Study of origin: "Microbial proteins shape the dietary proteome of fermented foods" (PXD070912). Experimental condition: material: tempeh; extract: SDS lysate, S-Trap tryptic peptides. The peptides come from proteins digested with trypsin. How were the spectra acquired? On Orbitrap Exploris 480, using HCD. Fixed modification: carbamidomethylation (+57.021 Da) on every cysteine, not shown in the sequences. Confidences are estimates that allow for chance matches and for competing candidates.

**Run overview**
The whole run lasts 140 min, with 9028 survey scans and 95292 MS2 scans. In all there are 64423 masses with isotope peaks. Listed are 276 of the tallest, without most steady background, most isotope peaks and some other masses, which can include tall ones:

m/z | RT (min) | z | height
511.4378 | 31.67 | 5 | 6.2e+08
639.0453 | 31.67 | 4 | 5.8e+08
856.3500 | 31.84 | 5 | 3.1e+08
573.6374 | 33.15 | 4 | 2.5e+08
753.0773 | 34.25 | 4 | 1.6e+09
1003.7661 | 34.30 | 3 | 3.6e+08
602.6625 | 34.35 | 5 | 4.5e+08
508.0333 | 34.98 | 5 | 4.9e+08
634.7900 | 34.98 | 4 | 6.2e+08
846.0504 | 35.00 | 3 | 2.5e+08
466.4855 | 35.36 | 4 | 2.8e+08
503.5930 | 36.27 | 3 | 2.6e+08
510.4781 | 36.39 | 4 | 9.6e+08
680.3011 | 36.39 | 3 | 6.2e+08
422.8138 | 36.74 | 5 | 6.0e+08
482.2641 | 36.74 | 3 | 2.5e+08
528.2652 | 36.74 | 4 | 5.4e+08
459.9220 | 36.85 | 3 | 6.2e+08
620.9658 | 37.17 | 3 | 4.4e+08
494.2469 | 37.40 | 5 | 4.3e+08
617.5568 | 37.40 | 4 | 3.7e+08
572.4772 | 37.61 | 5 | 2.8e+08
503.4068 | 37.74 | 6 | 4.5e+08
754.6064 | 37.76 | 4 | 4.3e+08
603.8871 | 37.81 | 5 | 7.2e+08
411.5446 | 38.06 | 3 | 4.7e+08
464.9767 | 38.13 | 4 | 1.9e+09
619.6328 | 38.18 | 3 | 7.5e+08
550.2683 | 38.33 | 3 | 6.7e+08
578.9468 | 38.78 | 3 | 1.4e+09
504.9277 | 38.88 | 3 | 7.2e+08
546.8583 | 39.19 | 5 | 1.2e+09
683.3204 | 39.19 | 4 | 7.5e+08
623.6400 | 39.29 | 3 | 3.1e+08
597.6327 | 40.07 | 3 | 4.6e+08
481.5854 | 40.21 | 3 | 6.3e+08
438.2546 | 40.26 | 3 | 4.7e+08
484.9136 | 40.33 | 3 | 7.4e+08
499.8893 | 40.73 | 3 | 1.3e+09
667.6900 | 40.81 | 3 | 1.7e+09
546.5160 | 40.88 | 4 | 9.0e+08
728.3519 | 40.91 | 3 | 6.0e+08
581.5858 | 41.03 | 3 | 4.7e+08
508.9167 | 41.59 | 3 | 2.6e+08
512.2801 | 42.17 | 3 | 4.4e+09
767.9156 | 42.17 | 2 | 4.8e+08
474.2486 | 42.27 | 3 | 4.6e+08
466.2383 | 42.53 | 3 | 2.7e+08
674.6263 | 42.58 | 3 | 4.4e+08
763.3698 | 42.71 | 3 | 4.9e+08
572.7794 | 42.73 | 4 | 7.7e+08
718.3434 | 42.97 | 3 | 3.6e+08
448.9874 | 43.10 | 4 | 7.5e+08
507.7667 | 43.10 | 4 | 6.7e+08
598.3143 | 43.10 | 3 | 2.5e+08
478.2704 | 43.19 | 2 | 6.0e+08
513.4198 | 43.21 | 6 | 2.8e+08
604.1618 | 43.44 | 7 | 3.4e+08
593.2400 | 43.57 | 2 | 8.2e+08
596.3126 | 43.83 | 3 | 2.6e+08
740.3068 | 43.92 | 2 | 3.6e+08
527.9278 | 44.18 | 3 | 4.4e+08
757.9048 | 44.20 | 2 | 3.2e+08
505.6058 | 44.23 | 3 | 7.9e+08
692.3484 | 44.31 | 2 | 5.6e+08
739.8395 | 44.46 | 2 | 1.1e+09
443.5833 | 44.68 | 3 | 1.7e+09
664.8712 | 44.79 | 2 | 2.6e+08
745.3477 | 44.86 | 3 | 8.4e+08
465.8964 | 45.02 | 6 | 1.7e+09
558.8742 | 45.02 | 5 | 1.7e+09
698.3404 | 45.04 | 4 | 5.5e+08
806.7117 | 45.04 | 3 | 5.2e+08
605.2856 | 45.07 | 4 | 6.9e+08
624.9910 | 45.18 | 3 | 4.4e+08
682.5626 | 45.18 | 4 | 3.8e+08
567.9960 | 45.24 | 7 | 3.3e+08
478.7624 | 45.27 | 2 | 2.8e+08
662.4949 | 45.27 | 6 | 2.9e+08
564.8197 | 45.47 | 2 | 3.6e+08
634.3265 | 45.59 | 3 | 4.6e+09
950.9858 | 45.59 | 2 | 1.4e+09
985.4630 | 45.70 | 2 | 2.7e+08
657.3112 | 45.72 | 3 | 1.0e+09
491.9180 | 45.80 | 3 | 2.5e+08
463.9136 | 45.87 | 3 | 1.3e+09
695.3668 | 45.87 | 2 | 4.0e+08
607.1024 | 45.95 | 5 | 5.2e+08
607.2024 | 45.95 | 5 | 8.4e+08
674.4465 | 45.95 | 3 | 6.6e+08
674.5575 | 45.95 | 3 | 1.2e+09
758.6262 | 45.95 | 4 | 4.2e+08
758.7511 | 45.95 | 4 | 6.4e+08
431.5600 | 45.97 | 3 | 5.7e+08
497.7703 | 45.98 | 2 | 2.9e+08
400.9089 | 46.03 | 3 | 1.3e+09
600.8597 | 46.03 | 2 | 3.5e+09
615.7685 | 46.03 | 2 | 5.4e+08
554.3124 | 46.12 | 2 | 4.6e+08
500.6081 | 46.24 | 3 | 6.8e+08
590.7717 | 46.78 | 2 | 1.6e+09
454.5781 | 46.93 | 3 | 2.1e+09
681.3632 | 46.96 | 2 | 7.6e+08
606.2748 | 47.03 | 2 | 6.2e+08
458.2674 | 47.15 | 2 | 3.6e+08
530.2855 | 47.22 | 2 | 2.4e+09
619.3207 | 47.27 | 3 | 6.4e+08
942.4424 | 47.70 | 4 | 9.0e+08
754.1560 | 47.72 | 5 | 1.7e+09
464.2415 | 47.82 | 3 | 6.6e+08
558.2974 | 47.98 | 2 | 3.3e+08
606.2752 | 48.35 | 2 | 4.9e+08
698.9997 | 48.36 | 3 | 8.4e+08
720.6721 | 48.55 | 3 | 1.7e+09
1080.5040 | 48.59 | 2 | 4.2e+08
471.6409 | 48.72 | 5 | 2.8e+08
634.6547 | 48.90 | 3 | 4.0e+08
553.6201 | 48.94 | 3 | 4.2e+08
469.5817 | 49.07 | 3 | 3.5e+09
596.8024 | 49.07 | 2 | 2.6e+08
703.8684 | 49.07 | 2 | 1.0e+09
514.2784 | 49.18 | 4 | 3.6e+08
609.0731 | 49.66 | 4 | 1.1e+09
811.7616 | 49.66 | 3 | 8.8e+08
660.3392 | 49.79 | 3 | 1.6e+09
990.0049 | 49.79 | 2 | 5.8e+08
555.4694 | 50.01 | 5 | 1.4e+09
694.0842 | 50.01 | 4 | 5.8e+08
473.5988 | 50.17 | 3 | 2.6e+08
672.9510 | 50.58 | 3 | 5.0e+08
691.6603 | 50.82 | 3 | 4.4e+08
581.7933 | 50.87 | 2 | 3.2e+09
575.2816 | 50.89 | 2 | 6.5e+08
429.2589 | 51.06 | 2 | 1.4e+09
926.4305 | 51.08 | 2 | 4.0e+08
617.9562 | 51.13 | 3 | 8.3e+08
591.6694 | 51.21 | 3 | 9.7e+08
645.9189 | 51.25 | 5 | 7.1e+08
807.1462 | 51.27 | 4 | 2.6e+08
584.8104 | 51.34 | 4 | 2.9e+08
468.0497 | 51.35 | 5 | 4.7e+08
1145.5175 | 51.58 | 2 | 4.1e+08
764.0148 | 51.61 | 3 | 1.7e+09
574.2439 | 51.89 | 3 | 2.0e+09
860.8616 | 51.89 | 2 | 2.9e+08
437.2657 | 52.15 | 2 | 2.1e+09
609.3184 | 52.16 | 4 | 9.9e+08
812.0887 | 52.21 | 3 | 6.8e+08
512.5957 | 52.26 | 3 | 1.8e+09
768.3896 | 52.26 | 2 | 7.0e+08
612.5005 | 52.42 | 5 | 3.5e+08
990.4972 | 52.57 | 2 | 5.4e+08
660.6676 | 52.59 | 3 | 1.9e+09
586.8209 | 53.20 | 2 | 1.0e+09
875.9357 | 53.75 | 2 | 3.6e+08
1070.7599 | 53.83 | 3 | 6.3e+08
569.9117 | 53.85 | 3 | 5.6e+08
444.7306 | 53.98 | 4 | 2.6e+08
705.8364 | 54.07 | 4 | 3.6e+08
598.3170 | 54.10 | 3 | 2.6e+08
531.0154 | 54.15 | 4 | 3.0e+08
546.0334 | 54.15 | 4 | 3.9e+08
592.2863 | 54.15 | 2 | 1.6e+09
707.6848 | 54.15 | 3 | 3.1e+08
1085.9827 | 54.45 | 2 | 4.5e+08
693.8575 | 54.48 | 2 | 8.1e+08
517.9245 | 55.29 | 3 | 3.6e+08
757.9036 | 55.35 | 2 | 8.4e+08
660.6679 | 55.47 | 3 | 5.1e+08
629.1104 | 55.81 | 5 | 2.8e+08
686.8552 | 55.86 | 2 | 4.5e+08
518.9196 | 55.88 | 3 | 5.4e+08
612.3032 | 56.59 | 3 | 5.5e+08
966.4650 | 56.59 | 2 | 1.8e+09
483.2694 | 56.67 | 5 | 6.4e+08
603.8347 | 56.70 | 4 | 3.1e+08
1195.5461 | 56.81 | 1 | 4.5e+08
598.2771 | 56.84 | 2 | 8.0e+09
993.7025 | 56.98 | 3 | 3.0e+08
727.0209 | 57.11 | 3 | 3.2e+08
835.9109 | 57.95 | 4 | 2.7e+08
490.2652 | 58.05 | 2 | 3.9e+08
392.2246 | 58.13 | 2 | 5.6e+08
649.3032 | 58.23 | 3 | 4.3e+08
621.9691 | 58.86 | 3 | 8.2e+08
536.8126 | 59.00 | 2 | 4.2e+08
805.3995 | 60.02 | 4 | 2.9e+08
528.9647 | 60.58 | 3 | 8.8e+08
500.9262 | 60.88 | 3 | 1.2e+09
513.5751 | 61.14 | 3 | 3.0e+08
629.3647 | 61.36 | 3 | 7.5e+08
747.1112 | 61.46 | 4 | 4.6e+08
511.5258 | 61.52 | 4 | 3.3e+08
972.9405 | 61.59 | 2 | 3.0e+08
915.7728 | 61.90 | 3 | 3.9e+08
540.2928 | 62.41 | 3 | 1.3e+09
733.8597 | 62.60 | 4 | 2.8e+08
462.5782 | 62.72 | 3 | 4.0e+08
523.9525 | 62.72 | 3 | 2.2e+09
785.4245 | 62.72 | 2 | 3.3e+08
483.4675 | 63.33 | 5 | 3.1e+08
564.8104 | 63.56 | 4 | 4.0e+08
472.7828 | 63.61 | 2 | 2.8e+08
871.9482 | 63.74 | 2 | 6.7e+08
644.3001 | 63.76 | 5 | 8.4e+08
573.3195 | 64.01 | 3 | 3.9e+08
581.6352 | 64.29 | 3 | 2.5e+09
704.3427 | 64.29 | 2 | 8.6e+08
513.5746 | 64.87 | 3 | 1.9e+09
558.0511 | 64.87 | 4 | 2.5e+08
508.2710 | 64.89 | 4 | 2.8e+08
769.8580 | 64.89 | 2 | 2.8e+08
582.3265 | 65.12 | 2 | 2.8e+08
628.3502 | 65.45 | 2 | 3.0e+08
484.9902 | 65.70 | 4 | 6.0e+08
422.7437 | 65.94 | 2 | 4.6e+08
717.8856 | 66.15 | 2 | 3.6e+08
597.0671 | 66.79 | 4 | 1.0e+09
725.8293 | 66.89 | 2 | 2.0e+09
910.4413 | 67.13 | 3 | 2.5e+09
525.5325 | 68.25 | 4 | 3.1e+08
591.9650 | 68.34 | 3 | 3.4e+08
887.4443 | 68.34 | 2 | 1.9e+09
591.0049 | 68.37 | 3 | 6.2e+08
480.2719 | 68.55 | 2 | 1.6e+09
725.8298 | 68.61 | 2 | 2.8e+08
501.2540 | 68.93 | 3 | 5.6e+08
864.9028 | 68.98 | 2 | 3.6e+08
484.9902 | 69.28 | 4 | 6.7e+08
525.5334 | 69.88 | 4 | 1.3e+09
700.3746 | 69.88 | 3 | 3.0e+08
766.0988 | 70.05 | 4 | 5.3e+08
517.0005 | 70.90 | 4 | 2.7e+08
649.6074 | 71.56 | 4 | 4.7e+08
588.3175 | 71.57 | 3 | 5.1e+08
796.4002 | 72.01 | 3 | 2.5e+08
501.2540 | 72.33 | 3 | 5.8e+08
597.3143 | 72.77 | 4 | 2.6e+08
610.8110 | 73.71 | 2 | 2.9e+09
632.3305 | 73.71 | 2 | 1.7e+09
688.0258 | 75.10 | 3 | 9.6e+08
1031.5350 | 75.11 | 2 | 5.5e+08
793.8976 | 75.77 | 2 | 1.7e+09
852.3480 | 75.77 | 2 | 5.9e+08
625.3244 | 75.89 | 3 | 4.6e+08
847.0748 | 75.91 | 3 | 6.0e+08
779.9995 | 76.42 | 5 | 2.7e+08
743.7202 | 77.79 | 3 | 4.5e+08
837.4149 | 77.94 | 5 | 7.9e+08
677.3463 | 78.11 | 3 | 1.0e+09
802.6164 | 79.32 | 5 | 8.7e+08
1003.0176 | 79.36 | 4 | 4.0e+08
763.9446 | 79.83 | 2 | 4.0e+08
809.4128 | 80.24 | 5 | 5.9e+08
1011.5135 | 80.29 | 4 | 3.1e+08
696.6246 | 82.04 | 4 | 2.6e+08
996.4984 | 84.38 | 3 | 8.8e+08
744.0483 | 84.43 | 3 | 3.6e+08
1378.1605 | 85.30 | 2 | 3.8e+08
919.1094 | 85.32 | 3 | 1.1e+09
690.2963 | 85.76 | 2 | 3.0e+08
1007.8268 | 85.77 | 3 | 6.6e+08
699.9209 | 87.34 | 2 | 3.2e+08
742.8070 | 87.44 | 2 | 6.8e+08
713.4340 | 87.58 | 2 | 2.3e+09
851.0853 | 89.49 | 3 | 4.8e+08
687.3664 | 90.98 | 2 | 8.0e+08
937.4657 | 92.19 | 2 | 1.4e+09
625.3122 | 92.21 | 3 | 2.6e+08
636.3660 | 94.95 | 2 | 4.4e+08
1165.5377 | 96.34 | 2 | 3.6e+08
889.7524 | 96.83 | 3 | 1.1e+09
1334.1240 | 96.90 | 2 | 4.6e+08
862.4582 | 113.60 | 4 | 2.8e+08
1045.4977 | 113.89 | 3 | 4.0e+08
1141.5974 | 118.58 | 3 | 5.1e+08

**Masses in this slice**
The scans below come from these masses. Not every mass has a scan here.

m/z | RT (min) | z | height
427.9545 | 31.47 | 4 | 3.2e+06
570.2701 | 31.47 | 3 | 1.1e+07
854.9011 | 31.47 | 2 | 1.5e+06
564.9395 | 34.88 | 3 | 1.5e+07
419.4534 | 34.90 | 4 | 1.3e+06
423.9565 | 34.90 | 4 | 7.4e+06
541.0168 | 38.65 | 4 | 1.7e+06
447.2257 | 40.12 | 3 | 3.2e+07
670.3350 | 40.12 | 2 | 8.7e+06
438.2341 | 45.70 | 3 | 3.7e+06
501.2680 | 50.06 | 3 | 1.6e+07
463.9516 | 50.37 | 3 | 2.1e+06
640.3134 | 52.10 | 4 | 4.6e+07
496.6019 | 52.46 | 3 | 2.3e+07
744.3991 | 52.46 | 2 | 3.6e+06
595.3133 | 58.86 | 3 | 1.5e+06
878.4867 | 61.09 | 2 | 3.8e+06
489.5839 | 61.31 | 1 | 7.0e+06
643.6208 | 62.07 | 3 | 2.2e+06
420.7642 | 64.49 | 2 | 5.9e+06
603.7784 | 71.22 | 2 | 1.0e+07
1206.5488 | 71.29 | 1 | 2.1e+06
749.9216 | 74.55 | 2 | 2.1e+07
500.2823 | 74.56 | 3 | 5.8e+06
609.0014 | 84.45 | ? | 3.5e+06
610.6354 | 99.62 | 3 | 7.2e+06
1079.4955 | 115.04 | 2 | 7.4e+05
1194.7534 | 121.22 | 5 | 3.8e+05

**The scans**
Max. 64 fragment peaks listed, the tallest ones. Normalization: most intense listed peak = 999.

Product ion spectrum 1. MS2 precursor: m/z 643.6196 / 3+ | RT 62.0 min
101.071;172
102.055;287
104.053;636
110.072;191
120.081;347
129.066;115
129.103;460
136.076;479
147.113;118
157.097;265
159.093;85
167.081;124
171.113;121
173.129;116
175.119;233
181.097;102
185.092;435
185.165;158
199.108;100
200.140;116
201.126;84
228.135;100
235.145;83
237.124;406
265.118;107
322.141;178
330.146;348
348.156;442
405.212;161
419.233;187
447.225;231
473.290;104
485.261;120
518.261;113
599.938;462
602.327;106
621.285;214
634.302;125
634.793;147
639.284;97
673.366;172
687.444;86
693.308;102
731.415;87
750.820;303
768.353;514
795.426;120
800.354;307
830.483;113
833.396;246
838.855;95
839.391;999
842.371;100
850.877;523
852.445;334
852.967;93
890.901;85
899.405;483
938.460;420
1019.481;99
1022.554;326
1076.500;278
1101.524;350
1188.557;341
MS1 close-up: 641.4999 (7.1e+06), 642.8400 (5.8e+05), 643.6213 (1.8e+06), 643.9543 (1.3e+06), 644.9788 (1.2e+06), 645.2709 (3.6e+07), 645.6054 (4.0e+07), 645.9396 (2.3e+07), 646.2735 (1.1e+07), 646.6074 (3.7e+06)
Candidate peptides:
* MPTVDDGHGWCAEALNR | confident, 99%
Labelled peaks: 102.055 imm. E, 104.053 imm. M, 110.072 imm. H, 159.093 imm. W, 175.119 y1, 330.146 b3, 473.290 y4, 599.938 y16(3+), 602.327 y5, 673.366 y6, 693.308 y12(2+), 750.820 y13(2+), 800.354 y14(2+), 833.396 y7, 842.371 y15-NH3(2+), 850.877 y15(2+), 890.901 y16-NH3(2+), 899.405 y16(2+), 1019.481 y8, 1076.500 y9

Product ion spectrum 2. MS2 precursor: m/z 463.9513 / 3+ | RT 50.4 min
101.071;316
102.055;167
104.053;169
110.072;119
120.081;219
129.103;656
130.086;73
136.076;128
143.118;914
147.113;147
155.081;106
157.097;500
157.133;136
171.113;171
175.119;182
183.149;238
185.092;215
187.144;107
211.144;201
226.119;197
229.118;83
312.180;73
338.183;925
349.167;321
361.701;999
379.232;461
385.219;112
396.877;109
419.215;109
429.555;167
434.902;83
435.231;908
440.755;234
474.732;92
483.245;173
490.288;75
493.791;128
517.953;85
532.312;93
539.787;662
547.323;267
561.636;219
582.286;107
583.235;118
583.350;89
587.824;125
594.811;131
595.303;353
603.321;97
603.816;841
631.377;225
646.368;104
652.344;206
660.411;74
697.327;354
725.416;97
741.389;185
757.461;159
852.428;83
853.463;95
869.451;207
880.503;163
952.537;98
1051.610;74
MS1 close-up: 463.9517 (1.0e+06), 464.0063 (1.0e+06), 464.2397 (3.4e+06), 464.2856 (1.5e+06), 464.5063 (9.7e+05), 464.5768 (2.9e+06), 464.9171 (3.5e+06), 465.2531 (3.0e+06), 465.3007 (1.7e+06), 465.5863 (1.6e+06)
Candidate peptides:
* KPLVVQFQKFR | probable, 85%
Labelled peaks: 101.071 imm. Q, 120.081 imm. F, 175.119 y1, 211.144 b4-NH3(2+), 631.377 y10(2+), 725.416 y5, 853.463 y6, 952.537 y7, 1051.610 y8

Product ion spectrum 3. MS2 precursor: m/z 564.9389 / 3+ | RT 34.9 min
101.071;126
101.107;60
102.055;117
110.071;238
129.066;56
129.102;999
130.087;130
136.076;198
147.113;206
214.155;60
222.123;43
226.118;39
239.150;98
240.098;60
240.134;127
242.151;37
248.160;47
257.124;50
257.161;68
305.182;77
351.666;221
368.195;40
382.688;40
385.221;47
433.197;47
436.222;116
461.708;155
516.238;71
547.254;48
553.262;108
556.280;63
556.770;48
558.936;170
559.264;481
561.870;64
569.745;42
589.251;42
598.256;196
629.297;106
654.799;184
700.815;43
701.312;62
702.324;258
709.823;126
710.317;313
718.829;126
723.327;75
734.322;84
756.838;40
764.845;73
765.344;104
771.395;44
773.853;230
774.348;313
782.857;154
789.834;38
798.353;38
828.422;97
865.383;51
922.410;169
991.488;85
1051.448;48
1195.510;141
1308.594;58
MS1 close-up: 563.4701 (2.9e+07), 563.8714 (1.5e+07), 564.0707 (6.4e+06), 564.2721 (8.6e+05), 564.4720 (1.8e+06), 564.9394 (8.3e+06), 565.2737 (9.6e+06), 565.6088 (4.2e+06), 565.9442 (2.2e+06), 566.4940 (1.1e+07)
Candidate peptides:
* KQQLGSEGYHEMGTK | confident, 99%
Labelled peaks: 101.071 imm. Q, 101.107 a1, 102.055 imm. E, 110.071 imm. H, 129.102 y1-H2O, 130.087 y1-NH3, 136.076 imm. Y, 147.113 y1, 214.155 internal QL-CO, 239.150 b2-H2O, 240.134 b2-NH3, 242.151 internal QL, 248.160 y2, 257.124 internal QQ, 257.161 b2, 305.182 y3, 351.666 y6(2+), 368.195 b3-NH3, 385.221 b3, 433.197 y7(2+), 436.222 y4, 461.708 y8(2+), 547.254 y5-H2O, 558.936 p-H2O(3+), 559.264 p-NH3(3+), 569.745 y10(2+), 589.251 y11-H2O(2+), 598.256 y11(2+), 629.297 b11(2+), 654.799 y12(2+), 702.324 y6, 709.823 y13-H2O(2+), 710.317 y13-NH3(2+), 718.829 y13(2+), 723.327 b13(2+), 764.845 b14-H2O(2+), 765.344 b14-NH3(2+), 771.395 b7, 773.853 b14(2+), 774.348 y14-NH3(2+), 782.857 y14(2+), 828.422 b8, 865.383 y7, 922.410 y8, 991.488 b9, 1051.448 y9, 1195.510 y11, 1308.594 y12

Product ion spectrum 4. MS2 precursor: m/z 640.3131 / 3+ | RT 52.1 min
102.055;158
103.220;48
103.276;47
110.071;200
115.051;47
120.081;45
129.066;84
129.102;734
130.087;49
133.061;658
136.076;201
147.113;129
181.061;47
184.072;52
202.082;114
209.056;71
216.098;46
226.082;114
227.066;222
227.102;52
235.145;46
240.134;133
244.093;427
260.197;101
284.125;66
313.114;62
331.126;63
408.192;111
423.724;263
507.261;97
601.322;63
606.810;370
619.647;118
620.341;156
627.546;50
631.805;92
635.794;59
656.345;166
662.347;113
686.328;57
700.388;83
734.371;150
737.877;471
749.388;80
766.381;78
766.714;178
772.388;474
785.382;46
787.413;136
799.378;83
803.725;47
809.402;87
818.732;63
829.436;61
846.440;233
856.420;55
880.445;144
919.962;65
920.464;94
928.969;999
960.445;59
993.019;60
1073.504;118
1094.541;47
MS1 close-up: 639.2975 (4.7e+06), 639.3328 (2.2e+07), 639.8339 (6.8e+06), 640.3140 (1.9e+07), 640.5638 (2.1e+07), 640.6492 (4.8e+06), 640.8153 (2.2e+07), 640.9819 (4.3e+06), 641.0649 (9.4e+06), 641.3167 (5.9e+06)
Candidate peptides:
* LKETEVEEDPELVTCK | probable, 90%
Labelled peaks: 102.055 imm. E, 129.102 y1-H2O, 130.087 y1-NH3, 147.113 y1, 408.192 y3, 423.724 y7(2+), 507.261 y4, 601.322 b5, 620.341 y5, 700.388 b6, 749.388 y6, 829.436 b7, 846.440 y7, 1073.504 b9

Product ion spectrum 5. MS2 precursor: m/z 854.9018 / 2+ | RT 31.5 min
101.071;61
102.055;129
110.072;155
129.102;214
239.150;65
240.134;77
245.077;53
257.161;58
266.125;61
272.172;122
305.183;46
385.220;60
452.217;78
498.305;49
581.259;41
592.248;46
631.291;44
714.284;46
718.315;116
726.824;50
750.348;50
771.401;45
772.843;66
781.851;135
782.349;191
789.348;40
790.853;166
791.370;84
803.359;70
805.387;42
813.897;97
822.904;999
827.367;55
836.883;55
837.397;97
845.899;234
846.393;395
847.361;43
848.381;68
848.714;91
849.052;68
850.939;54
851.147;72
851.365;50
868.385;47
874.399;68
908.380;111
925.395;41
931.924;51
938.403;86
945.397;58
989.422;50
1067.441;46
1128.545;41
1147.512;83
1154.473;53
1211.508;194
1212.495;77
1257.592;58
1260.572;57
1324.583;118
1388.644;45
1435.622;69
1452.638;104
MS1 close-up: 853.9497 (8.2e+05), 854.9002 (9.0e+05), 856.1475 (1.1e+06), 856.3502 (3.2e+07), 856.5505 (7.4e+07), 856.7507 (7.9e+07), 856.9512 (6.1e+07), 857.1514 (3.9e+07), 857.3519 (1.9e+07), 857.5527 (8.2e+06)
Against scan 3, this peptide measures about 15.99 Da heavier. Shared peaks include scan 3's b2, b3, b7 and y3. Shifted by that mass, divided by the ion's charge: scan 3's b14(2+) to 781.851, y4 to 452.217, y6 to 718.315, y8 to 938.403, y9 to 1067.441.
Candidate peptides:
* KQQLGSEGYHEM(ox)GTK | confident, 99%
Labelled peaks: 101.071 imm. Q, 102.055 imm. E, 110.072 imm. H, 129.102 y1-H2O, 239.150 b2-H2O, 240.134 b2-NH3, 257.161 b2, 305.183 y3, 385.220 b3, 452.217 y4, 498.305 b4, 581.259 y5, 718.315 y6, 726.824 y13(2+), 771.401 b7, 772.843 b14-H2O(2+), 781.851 b14(2+), 782.349 y14-NH3(2+), 790.853 y14(2+), 822.904 p-CH4SO(2+), 845.899 p-H2O(2+), 846.393 p-NH3(2+), 874.399 y8-CH4SO, 938.403 y8, 1067.441 y9, 1128.545 b10, 1154.473 y10, 1211.508 y11, 1257.592 b11, 1324.583 y12, 1388.644 y13-CH4SO, 1435.622 y13-NH3, 1452.638 y13

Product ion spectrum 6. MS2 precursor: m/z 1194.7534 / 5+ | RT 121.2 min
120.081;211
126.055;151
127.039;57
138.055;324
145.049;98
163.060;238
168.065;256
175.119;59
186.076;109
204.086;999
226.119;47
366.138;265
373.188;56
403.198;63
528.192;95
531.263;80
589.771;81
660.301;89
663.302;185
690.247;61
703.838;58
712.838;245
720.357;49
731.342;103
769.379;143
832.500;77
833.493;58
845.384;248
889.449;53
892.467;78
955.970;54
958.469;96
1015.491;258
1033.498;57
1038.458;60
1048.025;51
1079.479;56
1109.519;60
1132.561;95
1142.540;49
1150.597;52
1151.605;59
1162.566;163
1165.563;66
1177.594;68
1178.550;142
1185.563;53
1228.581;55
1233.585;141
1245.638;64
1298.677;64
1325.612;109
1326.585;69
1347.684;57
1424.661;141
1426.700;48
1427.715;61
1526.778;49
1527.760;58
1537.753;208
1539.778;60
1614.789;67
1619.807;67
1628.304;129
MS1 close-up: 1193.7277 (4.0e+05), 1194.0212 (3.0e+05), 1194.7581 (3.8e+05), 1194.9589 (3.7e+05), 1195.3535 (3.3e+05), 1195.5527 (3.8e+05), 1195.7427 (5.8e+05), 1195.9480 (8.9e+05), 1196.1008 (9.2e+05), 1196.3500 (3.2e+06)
Candidate peptides: not identified

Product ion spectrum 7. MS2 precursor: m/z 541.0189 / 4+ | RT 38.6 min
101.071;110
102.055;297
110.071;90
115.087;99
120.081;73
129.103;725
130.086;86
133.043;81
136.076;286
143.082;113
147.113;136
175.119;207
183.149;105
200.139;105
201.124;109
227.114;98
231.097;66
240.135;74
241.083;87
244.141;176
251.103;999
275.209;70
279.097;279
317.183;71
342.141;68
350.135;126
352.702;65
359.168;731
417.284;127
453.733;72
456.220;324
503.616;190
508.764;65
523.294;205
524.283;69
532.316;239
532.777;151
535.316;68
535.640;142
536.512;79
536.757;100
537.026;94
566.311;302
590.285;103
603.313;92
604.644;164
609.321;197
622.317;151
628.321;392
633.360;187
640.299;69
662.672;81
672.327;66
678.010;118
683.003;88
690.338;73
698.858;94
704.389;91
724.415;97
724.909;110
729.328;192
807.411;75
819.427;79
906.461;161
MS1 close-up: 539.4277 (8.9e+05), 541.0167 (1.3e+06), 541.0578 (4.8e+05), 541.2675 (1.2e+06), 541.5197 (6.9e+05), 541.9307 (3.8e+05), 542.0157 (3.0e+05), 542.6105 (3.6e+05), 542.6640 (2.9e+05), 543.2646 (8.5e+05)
Candidate peptides:
* DYAAQKTKDYASDATDAAKK | confident, 99%
Labelled peaks: 101.071 imm. Q, 129.103 y1-H2O, 130.086 y1-NH3, 136.076 imm. Y, 147.113 y1, 251.103 a2, 275.209 y2, 279.097 b2, 317.183 y6(2+), 350.135 b3, 352.702 y7(2+), 417.284 y4, 453.733 b8(2+), 532.316 y5, 536.512 p-H2O(4+), 536.757 p-NH3(4+), 604.644 y17(3+), 628.321 y18(3+), 633.360 y6, 672.327 b19(3+), 704.389 y7, 729.328 b13(2+), 819.427 y8, 906.461 b8

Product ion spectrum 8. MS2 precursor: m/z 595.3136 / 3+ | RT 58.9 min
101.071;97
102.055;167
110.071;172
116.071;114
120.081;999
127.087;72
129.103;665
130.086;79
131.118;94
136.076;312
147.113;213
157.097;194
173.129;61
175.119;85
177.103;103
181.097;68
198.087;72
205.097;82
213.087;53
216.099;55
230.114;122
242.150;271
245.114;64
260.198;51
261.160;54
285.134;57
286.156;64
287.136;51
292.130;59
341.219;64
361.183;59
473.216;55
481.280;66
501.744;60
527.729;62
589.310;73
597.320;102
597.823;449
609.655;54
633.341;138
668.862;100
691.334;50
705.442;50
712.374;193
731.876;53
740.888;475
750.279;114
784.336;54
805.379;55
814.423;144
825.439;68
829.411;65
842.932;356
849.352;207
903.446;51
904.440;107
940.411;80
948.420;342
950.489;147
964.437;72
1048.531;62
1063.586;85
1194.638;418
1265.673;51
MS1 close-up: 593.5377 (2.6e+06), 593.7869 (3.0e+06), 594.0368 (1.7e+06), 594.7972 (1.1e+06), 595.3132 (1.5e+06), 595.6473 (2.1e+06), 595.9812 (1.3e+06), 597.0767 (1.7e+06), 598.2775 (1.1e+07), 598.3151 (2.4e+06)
Candidate peptides:
* VGFGSAAPGSKLDSSYIK | confident, 99%
Labelled peaks: 120.081 imm. F, 129.103 a2, 130.086 y1-NH3, 136.076 imm. Y, 147.113 y1, 157.097 b2, 177.103 internal GF-CO, 198.087 internal GSA-H2O, 205.097 internal GF, 216.099 internal GSA, 230.114 internal SAA, 260.198 y2, 286.156 b3-H2O, 287.136 internal GSAA, 292.130 internal FGS, 361.183 b4, 589.310 p-H2O(3+), 597.320 y5, 597.823 y11(2+), 633.341 y12(2+), 668.862 y13(2+), 712.374 y14(2+), 731.876 y15-H2O(2+), 740.888 y15(2+), 814.423 y16(2+), 825.439 y7, 842.932 y17(2+), 1194.638 y11, 1265.673 y12

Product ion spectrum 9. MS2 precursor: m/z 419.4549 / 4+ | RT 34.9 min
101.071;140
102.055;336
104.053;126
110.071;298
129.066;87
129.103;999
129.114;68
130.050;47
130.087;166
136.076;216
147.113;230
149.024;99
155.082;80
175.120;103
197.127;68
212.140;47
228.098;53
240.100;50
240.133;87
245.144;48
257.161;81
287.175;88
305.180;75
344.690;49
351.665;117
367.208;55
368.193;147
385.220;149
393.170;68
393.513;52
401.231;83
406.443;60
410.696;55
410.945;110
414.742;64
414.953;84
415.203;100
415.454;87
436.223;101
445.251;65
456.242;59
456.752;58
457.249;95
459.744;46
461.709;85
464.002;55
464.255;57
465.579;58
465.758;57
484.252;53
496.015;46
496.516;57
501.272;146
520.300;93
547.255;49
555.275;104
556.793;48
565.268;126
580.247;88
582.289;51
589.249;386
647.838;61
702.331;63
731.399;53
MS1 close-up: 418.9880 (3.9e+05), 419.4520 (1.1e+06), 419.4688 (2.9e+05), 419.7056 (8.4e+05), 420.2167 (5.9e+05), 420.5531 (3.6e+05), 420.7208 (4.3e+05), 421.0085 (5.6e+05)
Relative to scan 3, the neutral mass is about 18.00 Da lighter. Recurring here: that scan's b2, b3, y1, y3, y4, y6, y6(2+) and y8(2+). Moved by the same mass, divided by the ion's charge: that scan's y11(2+) to 589.249.
Candidate peptides:
* KQQLGS(-h2o)EGYHEMGTK | possible, 60%
* KQQLGSE(-h2o)GYHEMGTK | unlikely, 25%
The fragments leave the site open.
Labelled peaks, taking the likeliest candidate: 101.071 imm. Q, 102.055 imm. E, 104.053 imm. M, 110.071 imm. H, 129.103 y1-H2O, 130.087 y1-NH3, 136.076 imm. Y, 147.113 y1, 240.133 b2-NH3, 257.161 b2, 287.175 y3-H2O, 305.180 y3, 351.665 y6(2+), 367.208 b3-H2O, 368.193 b3-NH3, 385.220 b3, 393.170 y11(3+), 414.953 p-H2O(4+), 415.203 p-NH3(4+), 415.454 p-NH3(4+) iso1, 436.223 y4, 461.709 y8(2+), 547.255 y5-H2O, 565.268 y5, 580.247 y11-H2O(2+), 589.249 y11(2+), 702.331 y6

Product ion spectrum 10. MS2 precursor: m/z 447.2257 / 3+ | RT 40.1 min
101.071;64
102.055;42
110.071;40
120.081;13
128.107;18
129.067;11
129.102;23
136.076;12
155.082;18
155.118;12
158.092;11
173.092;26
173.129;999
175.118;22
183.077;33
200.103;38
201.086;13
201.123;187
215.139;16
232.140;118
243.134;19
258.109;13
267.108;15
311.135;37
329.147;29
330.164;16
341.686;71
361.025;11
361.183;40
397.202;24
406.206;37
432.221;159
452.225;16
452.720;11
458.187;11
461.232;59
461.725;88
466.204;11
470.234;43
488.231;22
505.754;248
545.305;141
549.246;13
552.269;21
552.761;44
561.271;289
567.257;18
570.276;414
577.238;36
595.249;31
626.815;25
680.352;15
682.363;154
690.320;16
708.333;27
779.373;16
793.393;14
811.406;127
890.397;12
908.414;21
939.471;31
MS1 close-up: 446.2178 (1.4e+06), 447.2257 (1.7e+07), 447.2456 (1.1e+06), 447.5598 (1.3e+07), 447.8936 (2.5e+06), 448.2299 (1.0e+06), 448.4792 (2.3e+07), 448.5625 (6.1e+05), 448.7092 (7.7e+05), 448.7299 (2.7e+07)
Candidate peptides:
* SLEAQEHLAEGR | confident, 99%
Labelled peaks: 101.071 imm. Q, 102.055 imm. E, 110.071 imm. H, 158.092 y1-NH3, 173.092 internal EA-CO, 173.129 a2, 175.118 y1, 183.077 internal EA-H2O, 200.103 internal AQ, 201.086 internal EA, 201.123 b2, 215.139 internal LE-CO, 232.140 y2, 243.134 internal LE, 258.109 internal QE, 267.108 internal EH, 311.135 internal EAQ-H2O, 329.147 internal EAQ, 330.164 b3, 341.686 y6(2+), 361.183 y3, 397.202 y7-H2O(2+), 406.206 y7(2+), 432.221 y4, 458.187 internal EAQE, 461.232 y8-H2O(2+), 461.725 y8-NH3(2+), 466.204 internal AQEH, 470.234 y8(2+), 505.754 y9(2+), 545.305 y5, 561.271 y10-H2O(2+), 570.276 y10(2+), 626.815 y11(2+), 682.363 y6, 793.393 y7-H2O, 811.406 y7, 939.471 y8

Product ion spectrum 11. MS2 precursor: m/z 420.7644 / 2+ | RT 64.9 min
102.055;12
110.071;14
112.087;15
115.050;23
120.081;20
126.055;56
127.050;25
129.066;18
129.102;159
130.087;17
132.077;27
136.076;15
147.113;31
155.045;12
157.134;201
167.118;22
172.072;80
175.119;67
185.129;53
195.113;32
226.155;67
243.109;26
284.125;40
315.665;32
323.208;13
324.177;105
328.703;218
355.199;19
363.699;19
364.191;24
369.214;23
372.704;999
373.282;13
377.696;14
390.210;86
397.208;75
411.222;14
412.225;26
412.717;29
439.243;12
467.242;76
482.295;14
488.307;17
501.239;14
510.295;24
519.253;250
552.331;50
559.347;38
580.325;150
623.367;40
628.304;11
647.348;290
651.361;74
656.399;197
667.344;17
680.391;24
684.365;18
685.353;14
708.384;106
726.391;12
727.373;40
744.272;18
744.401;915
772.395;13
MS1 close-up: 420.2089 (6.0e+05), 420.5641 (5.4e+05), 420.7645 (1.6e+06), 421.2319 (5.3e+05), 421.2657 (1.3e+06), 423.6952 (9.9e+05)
Candidate peptides:
* ALPADLIK | likely, 75%
Labelled peaks: 129.102 y1-H2O, 130.087 y1-NH3, 147.113 y1, 157.134 a2, 167.118 b2-H2O, 185.129 b2, 328.703 y6(2+), 373.282 y3, 488.307 y4, 559.347 y5, 656.399 y6

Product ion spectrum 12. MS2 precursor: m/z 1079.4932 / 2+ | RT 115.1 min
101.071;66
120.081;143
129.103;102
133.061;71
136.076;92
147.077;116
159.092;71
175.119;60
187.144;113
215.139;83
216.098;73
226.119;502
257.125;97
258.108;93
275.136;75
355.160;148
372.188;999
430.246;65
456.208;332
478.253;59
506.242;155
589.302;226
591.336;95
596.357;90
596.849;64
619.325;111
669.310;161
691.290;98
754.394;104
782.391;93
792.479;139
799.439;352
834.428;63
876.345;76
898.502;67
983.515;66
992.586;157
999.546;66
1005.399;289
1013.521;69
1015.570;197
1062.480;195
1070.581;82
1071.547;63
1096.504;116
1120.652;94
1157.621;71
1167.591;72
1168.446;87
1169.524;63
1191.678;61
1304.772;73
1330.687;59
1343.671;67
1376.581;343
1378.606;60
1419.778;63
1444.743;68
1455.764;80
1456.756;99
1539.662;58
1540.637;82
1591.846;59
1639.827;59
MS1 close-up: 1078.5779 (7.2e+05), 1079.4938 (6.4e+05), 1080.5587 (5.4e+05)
Candidate peptides:
* GIFGMIYPGCPSTFEEPQQ | probable, 90%
Labelled peaks: 101.071 imm. Q, 120.081 imm. F, 136.076 imm. Y, 147.077 y1, 257.125 y2-H2O, 258.108 y2-NH3, 275.136 y2, 355.160 y3-NH3, 372.188 y3, 506.242 b5, 591.336 a6, 619.325 b6, 691.290 internal PSTFEE, 754.394 a7, 782.391 b7, 1062.480 y9, 1096.504 b10, 1376.581 y12, 1539.662 y13

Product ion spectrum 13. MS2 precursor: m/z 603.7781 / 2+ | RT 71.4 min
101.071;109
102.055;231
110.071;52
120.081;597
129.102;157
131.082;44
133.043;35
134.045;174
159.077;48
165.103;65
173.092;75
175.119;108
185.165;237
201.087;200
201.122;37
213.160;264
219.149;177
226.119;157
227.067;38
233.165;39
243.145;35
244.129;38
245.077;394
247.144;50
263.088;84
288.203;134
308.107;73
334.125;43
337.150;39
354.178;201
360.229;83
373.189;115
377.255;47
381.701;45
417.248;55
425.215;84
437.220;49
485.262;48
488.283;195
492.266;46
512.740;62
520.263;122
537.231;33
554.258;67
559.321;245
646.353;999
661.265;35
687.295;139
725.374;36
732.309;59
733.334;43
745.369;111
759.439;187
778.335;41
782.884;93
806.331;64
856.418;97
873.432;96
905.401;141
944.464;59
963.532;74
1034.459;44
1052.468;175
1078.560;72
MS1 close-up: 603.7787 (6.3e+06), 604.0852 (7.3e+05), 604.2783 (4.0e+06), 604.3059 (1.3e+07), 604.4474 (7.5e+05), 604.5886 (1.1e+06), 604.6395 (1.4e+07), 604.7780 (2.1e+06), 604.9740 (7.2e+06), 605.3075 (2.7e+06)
Candidate peptides:
* LVFCPQQAED | confident, 99%
Labelled peaks: 101.071 imm. Q, 102.055 imm. E, 120.081 imm. F, 133.043 imm. C(cam), 134.045 y1, 185.165 a2, 213.160 b2, 245.077 y2-H2O, 263.088 y2, 334.125 y3, 354.178 internal PQQ, 360.229 b3, 425.215 internal PQQA, 492.266 a4, 520.263 b4, 554.258 internal PQQAE, 687.295 y6, 745.369 b6, 873.432 b7, 944.464 b8

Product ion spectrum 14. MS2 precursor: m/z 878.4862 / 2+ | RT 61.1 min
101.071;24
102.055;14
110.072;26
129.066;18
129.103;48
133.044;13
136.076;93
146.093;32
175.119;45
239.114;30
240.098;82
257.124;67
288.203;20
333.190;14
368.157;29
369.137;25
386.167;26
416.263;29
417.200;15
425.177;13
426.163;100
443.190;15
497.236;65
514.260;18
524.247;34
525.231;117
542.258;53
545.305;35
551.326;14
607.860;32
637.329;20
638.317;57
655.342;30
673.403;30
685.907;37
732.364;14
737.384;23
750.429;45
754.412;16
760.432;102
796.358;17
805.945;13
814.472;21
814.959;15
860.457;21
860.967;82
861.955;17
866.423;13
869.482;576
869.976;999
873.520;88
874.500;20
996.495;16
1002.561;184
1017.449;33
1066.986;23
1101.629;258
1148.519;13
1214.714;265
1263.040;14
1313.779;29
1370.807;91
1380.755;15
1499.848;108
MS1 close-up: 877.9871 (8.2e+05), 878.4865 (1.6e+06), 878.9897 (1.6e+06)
Candidate peptides:
* QQEGVIVELSKEQIR | possible, 50%
* QQEGVIVEISKEQIR | possible, 50%
These differ only by I and L, which have the same mass.
Labelled peaks, taking the likeliest candidate: 101.071 a1, 102.055 imm. E, 175.119 y1, 239.114 b2-H2O, 240.098 b2-NH3, 257.124 b2, 288.203 y2, 368.157 b3-H2O, 386.167 b3, 416.263 y3, 425.177 b4-H2O, 426.163 b4-NH3, 443.190 b4, 514.260 a5, 524.247 b5-H2O, 525.231 b5-NH3, 542.258 b5, 545.305 y4, 607.860 y10(2+), 637.329 b6-H2O, 638.317 b6-NH3, 655.342 b6, 673.403 y5, 685.907 y12(2+), 737.384 b7-NH3, 750.429 y13(2+), 754.412 b7, 760.432 y6, 805.945 y14-NH3(2+), 866.423 b8-NH3, 869.482 p-H2O(2+), 869.976 p-NH3(2+), 873.520 y7, 1002.561 y8, 1101.629 y9, 1214.714 y10, 1313.779 y11, 1370.807 y12, 1499.848 y13

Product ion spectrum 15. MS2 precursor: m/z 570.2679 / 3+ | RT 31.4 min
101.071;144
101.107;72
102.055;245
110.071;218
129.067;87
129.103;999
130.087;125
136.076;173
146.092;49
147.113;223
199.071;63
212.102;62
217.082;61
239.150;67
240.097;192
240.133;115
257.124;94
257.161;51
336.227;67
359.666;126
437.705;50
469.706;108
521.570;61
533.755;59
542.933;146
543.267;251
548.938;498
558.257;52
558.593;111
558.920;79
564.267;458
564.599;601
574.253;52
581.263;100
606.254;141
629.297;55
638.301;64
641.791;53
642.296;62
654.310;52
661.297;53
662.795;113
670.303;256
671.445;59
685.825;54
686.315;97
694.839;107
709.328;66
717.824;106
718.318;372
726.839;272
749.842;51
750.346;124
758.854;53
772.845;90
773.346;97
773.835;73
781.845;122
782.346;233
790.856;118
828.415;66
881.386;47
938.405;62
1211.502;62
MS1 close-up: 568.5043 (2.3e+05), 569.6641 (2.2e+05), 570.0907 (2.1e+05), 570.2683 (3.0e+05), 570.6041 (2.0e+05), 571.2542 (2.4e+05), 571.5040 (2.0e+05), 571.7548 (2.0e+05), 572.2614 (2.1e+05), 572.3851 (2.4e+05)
The same neutral mass as scan 5, at another charge and at about the same time. The peaks in common include scan 5's b2, b14(2+), y5, y6, y8, y11 and y14(2+).
Candidate peptides:
* KQQLGSEGYHEM(ox)GTK | probable, 90%
Labelled peaks: 101.071 imm. Q, 101.107 a1, 102.055 imm. E, 110.071 imm. H, 129.103 y1-H2O, 130.087 y1-NH3, 136.076 imm. Y, 147.113 y1, 199.071 internal SE-H2O, 217.082 internal SE, 239.150 b2-H2O, 240.133 b2-NH3, 257.124 internal QQ, 257.161 b2, 359.666 y6(2+), 437.705 y8-CH4SO(2+), 469.706 y8(2+), 548.938 p-CH4SO(3+), 564.267 p-H2O(3+), 564.599 p-NH3(3+), 574.253 y11-CH4SO(2+), 581.263 y5, 606.254 y11(2+), 629.297 b11(2+), 662.795 y12(2+), 717.824 y13-H2O(2+), 718.318 y6, 758.854 y14-CH4SO(2+), 772.845 b14-H2O(2+), 773.346 b14-NH3(2+), 781.845 b14(2+), 782.346 y14-NH3(2+), 790.856 y14(2+), 828.415 b8, 881.386 y7, 938.405 y8, 1211.502 y11

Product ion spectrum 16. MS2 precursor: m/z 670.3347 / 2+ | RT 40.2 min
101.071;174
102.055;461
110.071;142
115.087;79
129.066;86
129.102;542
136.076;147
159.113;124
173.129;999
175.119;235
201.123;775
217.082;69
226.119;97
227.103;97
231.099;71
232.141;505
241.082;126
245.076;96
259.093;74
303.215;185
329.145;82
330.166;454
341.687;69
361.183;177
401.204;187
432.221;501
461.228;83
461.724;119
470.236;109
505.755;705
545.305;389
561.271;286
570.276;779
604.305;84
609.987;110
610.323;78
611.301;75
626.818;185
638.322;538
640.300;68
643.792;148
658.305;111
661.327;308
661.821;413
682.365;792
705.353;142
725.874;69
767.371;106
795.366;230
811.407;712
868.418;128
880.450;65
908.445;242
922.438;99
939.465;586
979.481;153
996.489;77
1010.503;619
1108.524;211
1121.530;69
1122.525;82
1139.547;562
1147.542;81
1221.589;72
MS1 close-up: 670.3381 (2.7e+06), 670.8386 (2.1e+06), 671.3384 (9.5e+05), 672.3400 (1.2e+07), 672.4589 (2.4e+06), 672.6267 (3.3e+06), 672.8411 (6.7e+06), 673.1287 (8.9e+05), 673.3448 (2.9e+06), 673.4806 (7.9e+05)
The same neutral mass as scan 10, in a different charge state and at about the same time. Recurring here: scan 10's y6, y6(2+), y7, y8, y8(2+), y9(2+), y10(2+) and y11(2+).
Candidate peptides:
* SLEAQEHLAEGR | confident, 99%
Labelled peaks: 101.071 imm. Q, 102.055 imm. E, 110.071 imm. H, 173.129 a2, 175.119 y1, 201.123 b2, 232.141 y2, 329.145 internal EAQ, 330.166 b3, 341.687 y6(2+), 361.183 y3, 401.204 b4, 432.221 y4, 461.228 y8-H2O(2+), 461.724 y8-NH3(2+), 470.236 y8(2+), 505.755 y9(2+), 545.305 y5, 561.271 y10-H2O(2+), 570.276 y10(2+), 626.818 y11(2+), 640.300 b6-H2O, 658.305 b6, 661.327 p-H2O(2+), 661.821 p-NH3(2+), 682.365 y6, 767.371 a7, 795.366 b7, 811.407 y7, 880.450 a8, 908.445 b8, 922.438 y8-NH3, 939.465 y8, 979.481 b9, 1010.503 y9, 1108.524 b10, 1121.530 y10-H2O, 1122.525 y10-NH3, 1139.547 y10, 1147.542 b11-H2O

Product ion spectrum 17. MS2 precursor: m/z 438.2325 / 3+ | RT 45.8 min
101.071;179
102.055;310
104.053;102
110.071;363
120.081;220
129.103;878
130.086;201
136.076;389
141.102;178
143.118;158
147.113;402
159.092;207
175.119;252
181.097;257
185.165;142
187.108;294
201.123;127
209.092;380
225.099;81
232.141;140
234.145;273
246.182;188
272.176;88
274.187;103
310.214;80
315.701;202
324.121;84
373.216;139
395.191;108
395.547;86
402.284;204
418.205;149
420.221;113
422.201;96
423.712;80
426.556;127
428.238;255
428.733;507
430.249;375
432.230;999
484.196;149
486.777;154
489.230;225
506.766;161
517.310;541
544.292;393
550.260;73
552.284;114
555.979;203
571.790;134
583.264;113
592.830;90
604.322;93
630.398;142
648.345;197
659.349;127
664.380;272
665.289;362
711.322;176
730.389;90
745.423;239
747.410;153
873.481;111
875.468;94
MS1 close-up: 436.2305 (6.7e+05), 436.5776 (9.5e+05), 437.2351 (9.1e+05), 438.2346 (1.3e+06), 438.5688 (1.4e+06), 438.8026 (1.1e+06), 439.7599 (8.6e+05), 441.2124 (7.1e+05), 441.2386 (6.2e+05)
Candidate peptides:
* QPDVQDIDKVR | confident, 99%
Labelled peaks: 101.071 a1, 175.119 y1, 209.092 b2-NH3, 274.187 y2, 315.701 y5(2+), 324.121 b3-NH3, 373.216 y6(2+), 395.547 y10(3+), 402.284 y3, 422.201 b4-H2O, 428.238 y7-H2O(2+), 428.733 y7-NH3(2+), 432.230 p-H2O(3+), 486.777 y8(2+), 517.310 y4, 544.292 y9(2+), 550.260 b5-H2O, 630.398 y5, 665.289 b6-H2O, 745.423 y6, 873.481 y7

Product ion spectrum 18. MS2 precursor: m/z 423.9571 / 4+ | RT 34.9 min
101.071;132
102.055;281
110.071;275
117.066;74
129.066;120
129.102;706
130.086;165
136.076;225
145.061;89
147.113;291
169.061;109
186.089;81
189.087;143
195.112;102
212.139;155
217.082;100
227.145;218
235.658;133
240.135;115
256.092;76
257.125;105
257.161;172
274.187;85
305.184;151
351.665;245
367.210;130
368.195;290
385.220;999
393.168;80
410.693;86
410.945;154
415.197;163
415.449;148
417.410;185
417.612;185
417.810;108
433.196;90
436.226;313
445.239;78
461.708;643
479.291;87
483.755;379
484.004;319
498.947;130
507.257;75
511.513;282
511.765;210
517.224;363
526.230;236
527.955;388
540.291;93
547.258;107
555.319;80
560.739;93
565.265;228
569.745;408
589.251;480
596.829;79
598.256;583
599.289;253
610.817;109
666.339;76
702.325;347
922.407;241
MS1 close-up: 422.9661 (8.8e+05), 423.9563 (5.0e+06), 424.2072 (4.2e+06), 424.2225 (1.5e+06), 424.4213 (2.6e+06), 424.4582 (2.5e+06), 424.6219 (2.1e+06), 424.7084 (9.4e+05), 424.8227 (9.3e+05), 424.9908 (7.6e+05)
The same neutral mass as scan 3, at another charge and at about the same time. Recurring here: scan 3's y4, y6, y6(2+), y7(2+), y8, y8(2+), y10(2+) and y11(2+).
Candidate peptides:
* KQQLGSEGYHEMGTK | confident, 99%
Labelled peaks: 101.071 imm. Q, 102.055 imm. E, 110.071 imm. H, 117.066 internal GS-CO, 129.102 y1-H2O, 130.086 y1-NH3, 136.076 imm. Y, 145.061 internal GS, 147.113 y1, 189.087 internal SE-CO, 217.082 internal SE, 240.135 b2-NH3, 257.125 internal QQ, 257.161 b2, 305.184 y3, 351.665 y6(2+), 367.210 b3-H2O, 368.195 b3-NH3, 385.220 b3, 433.196 y7(2+), 436.226 y4, 461.708 y8(2+), 517.224 y9-H2O(2+), 526.230 y9(2+), 547.258 y5-H2O, 560.739 y10-H2O(2+), 565.265 y5, 569.745 y10(2+), 589.251 y11-H2O(2+), 598.256 y11(2+), 702.325 y6, 922.407 y8

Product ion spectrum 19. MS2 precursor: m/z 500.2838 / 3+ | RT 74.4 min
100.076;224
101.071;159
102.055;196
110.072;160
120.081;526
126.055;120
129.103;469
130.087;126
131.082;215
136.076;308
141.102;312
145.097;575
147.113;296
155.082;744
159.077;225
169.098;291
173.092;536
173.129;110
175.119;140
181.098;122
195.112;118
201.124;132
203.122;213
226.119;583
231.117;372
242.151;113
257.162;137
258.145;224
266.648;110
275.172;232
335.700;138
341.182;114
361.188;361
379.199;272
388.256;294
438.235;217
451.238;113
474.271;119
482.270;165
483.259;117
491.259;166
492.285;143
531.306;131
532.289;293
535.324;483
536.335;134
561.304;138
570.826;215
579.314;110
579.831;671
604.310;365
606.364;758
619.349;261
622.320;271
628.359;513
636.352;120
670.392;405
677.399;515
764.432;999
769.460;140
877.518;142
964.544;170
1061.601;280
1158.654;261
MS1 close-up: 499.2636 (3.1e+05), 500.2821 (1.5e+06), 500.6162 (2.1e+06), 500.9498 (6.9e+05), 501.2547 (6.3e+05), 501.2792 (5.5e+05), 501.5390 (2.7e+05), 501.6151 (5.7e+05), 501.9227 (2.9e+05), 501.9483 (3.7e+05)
Candidate peptides:
* ATAPPPSLSAAFLQK | confident, 99%
Labelled peaks: 101.071 imm. Q, 120.081 imm. F, 129.103 y1-H2O, 130.087 y1-NH3, 131.082 internal SA-CO, 141.102 internal AP-CO, 145.097 a2, 147.113 y1, 155.082 b2-H2O, 159.077 internal SA, 169.098 internal AP, 173.092 b2, 173.129 internal SL-CO, 195.112 internal PP, 201.124 internal SL, 226.119 b3-H2O, 242.151 internal LQ, 257.162 y2-H2O, 258.145 y2-NH3, 275.172 y2, 341.182 b4, 379.199 internal PPPS, 388.256 y3, 438.235 b5, 492.285 internal PPPSL, 531.306 y10(2+), 535.324 y4, 570.826 y11-H2O(2+), 579.314 internal PPPSLS, 579.831 y11(2+), 604.310 b7-H2O, 606.364 y5, 619.349 y12-H2O(2+), 622.320 b7, 628.359 y12(2+), 677.399 y6, 764.432 y7, 877.518 y8, 964.544 y9, 1061.601 y10, 1158.654 y11

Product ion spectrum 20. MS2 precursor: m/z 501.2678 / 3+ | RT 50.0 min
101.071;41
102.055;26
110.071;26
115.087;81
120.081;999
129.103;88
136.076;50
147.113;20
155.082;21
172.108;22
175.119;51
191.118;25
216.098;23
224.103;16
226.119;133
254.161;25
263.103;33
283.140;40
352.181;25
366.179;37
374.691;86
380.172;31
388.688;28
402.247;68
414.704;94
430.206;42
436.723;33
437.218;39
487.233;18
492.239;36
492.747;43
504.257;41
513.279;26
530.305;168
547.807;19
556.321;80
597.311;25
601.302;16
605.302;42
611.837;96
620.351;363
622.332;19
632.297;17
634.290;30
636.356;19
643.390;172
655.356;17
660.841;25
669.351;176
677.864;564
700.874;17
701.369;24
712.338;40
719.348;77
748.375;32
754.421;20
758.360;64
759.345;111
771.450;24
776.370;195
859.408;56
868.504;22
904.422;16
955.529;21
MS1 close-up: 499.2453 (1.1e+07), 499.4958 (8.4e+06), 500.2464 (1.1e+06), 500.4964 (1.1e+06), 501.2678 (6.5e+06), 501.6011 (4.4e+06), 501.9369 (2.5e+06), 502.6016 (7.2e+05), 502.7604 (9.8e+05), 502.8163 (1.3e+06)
Candidate peptides:
* FN(deam)QRSPQLQNLR | confident, 99%
Labelled peaks: 101.071 imm. Q, 120.081 imm. F, 175.119 y1, 226.119 internal PQ, 263.103 b2, 366.179 b6(2+), 402.247 y3, 430.206 b7(2+), 513.279 y4-NH3, 530.305 y4, 547.807 y9-NH3(2+), 556.321 y9(2+), 611.837 y10-NH3(2+), 620.351 y10(2+), 634.290 b5, 643.390 y5, 669.351 y11-NH3(2+), 677.864 y11(2+), 754.421 y6-NH3, 771.450 y6, 859.408 b7, 868.504 y7, 955.529 y8

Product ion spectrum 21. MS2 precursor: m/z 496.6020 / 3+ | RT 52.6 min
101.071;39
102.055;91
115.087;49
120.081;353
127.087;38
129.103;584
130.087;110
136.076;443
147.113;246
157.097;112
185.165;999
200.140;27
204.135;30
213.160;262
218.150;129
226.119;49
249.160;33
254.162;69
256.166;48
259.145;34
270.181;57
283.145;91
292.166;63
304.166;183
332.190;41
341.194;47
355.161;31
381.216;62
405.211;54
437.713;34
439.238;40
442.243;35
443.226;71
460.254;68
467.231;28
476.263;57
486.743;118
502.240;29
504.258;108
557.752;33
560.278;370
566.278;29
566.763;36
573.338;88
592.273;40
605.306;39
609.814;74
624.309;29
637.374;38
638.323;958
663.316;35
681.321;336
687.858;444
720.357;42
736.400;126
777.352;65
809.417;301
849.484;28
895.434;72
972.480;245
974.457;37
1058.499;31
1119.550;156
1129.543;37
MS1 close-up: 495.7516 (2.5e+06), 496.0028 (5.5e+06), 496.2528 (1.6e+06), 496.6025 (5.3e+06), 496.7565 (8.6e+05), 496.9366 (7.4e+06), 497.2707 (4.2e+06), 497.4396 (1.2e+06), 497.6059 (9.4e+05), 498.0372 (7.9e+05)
Candidate peptides:
* IVGVFYKGNEYAK | confident, 99%
Labelled peaks: 102.055 imm. E, 120.081 imm. F, 129.103 y1-H2O, 130.087 y1-NH3, 136.076 imm. Y, 147.113 y1, 157.097 internal VG, 185.165 a2, 200.140 y2-H2O, 213.160 b2, 218.150 y2, 256.166 internal VGV, 270.181 b3, 292.166 internal YK, 304.166 internal GVF, 381.216 y3, 405.211 y7(2+), 439.238 internal FYK, 467.231 internal GVFY, 486.743 y8(2+), 560.278 y9(2+), 609.814 y10(2+), 638.323 y11(2+), 663.316 y6-H2O, 681.321 y6, 687.858 y12(2+), 809.417 y7, 972.480 y8, 1119.550 y9

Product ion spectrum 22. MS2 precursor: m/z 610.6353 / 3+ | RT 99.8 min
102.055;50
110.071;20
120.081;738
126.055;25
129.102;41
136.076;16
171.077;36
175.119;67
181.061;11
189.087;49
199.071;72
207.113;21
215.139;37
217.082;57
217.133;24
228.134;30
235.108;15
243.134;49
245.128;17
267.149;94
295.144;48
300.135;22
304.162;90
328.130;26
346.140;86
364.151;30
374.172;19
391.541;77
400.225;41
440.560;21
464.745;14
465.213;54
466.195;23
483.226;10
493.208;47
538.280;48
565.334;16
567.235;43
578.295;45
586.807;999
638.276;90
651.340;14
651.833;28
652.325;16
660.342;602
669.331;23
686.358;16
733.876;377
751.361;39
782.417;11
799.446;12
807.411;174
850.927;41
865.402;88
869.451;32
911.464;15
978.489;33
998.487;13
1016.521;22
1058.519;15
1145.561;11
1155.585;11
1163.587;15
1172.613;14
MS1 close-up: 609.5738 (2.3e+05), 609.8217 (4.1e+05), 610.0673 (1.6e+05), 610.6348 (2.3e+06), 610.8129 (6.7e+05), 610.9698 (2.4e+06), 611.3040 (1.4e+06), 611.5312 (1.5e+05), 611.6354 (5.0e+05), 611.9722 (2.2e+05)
Candidate peptides:
* ESFFFPFELPREER | confident, 99%
Labelled peaks: 102.055 a1, 120.081 imm. F, 175.119 y1, 189.087 a2, 199.071 b2-H2O, 207.113 internal SF-CO, 215.139 internal EL-CO, 217.082 b2, 217.133 internal FP-CO, 235.108 internal SF, 243.134 internal EL, 245.128 internal FP, 267.149 internal FF-CO, 295.144 internal FF, 304.162 y2, 346.140 b3-H2O, 364.151 b3, 374.172 internal PFE, 400.225 y6(2+), 464.745 y7(2+), 493.208 b4-H2O, 538.280 y8(2+), 578.295 y9-NH3(2+), 586.807 y9(2+), 651.340 y10-H2O(2+), 651.833 y10-NH3(2+), 660.342 y10(2+), 669.331 y5-NH3, 686.358 y5, 733.876 y11(2+), 782.417 y6-NH3, 799.446 y6, 807.411 y12(2+), 850.927 y13(2+), 911.464 y7-NH3, 1058.519 y8-NH3, 1155.585 y9-NH3, 1172.613 y9

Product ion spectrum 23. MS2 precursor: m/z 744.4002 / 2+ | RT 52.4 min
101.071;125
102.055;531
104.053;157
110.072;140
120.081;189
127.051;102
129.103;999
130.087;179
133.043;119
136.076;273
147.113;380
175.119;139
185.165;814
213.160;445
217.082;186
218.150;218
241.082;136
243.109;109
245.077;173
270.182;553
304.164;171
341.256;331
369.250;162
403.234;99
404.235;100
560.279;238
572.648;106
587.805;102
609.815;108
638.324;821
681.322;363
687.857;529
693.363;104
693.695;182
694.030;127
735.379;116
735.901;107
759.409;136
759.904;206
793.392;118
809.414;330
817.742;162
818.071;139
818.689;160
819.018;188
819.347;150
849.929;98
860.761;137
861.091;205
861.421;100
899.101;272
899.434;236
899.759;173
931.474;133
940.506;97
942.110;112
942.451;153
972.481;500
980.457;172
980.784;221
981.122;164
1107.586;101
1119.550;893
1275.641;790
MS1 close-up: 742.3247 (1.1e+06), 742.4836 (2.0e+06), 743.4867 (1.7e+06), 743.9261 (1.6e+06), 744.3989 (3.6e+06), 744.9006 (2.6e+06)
Same neutral mass as scan 21, at another charge and at about the same time. The peaks in common include that scan's y6, y7, y8, y9, y9(2+), y10(2+), y11(2+) and y12(2+).
Candidate peptides:
* IVGVFYKGNEYAK | confident, 99%
Labelled peaks: 102.055 imm. E, 120.081 imm. F, 129.103 y1-H2O, 130.087 y1-NH3, 136.076 imm. Y, 147.113 y1, 185.165 a2, 213.160 b2, 218.150 y2, 270.182 b3, 304.164 internal GVF, 341.256 a4, 369.250 b4, 403.234 internal VGVF, 560.279 y9(2+), 609.815 y10(2+), 638.324 y11(2+), 681.322 y6, 687.857 y12(2+), 809.414 y7, 972.481 y8, 1107.586 b10, 1119.550 y9, 1275.641 y11

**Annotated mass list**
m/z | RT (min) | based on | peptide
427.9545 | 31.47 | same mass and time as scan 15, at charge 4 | KQQLGSEGYHEM(ox)GTK
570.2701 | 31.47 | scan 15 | KQQLGSEGYHEM(ox)GTK
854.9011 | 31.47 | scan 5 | KQQLGSEGYHEM(ox)GTK
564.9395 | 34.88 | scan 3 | KQQLGSEGYHEMGTK
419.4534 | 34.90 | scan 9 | KQQLGS(-h2o)EGYHEMGTK (site uncertain)
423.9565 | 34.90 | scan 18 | KQQLGSEGYHEMGTK
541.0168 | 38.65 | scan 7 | DYAAQKTKDYASDATDAAKK
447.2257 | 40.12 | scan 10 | SLEAQEHLAEGR
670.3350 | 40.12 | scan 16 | SLEAQEHLAEGR
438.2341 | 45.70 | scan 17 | QPDVQDIDKVR
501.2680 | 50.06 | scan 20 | FN(deam)QRSPQLQNLR
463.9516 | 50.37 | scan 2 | KPLVVQFQKFR
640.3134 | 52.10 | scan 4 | LKETEVEEDPELVTCK
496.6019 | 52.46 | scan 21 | IVGVFYKGNEYAK
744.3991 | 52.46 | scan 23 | IVGVFYKGNEYAK
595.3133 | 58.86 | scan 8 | VGFGSAAPGSKLDSSYIK
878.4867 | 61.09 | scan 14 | QQEGVIVELSKEQIR (I or L uncertain)
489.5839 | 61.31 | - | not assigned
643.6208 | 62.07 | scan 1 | MPTVDDGHGWCAEALNR
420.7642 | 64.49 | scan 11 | ALPADLIK (uncertain)
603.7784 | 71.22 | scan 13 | LVFCPQQAED
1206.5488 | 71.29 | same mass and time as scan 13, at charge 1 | LVFCPQQAED
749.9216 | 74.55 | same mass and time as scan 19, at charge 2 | ATAPPPSLSAAFLQK
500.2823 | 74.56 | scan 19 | ATAPPPSLSAAFLQK
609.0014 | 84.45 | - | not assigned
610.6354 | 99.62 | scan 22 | ESFFFPFELPREER
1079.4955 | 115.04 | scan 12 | GIFGMIYPGCPSTFEEPQQ
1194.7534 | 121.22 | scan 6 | not assigned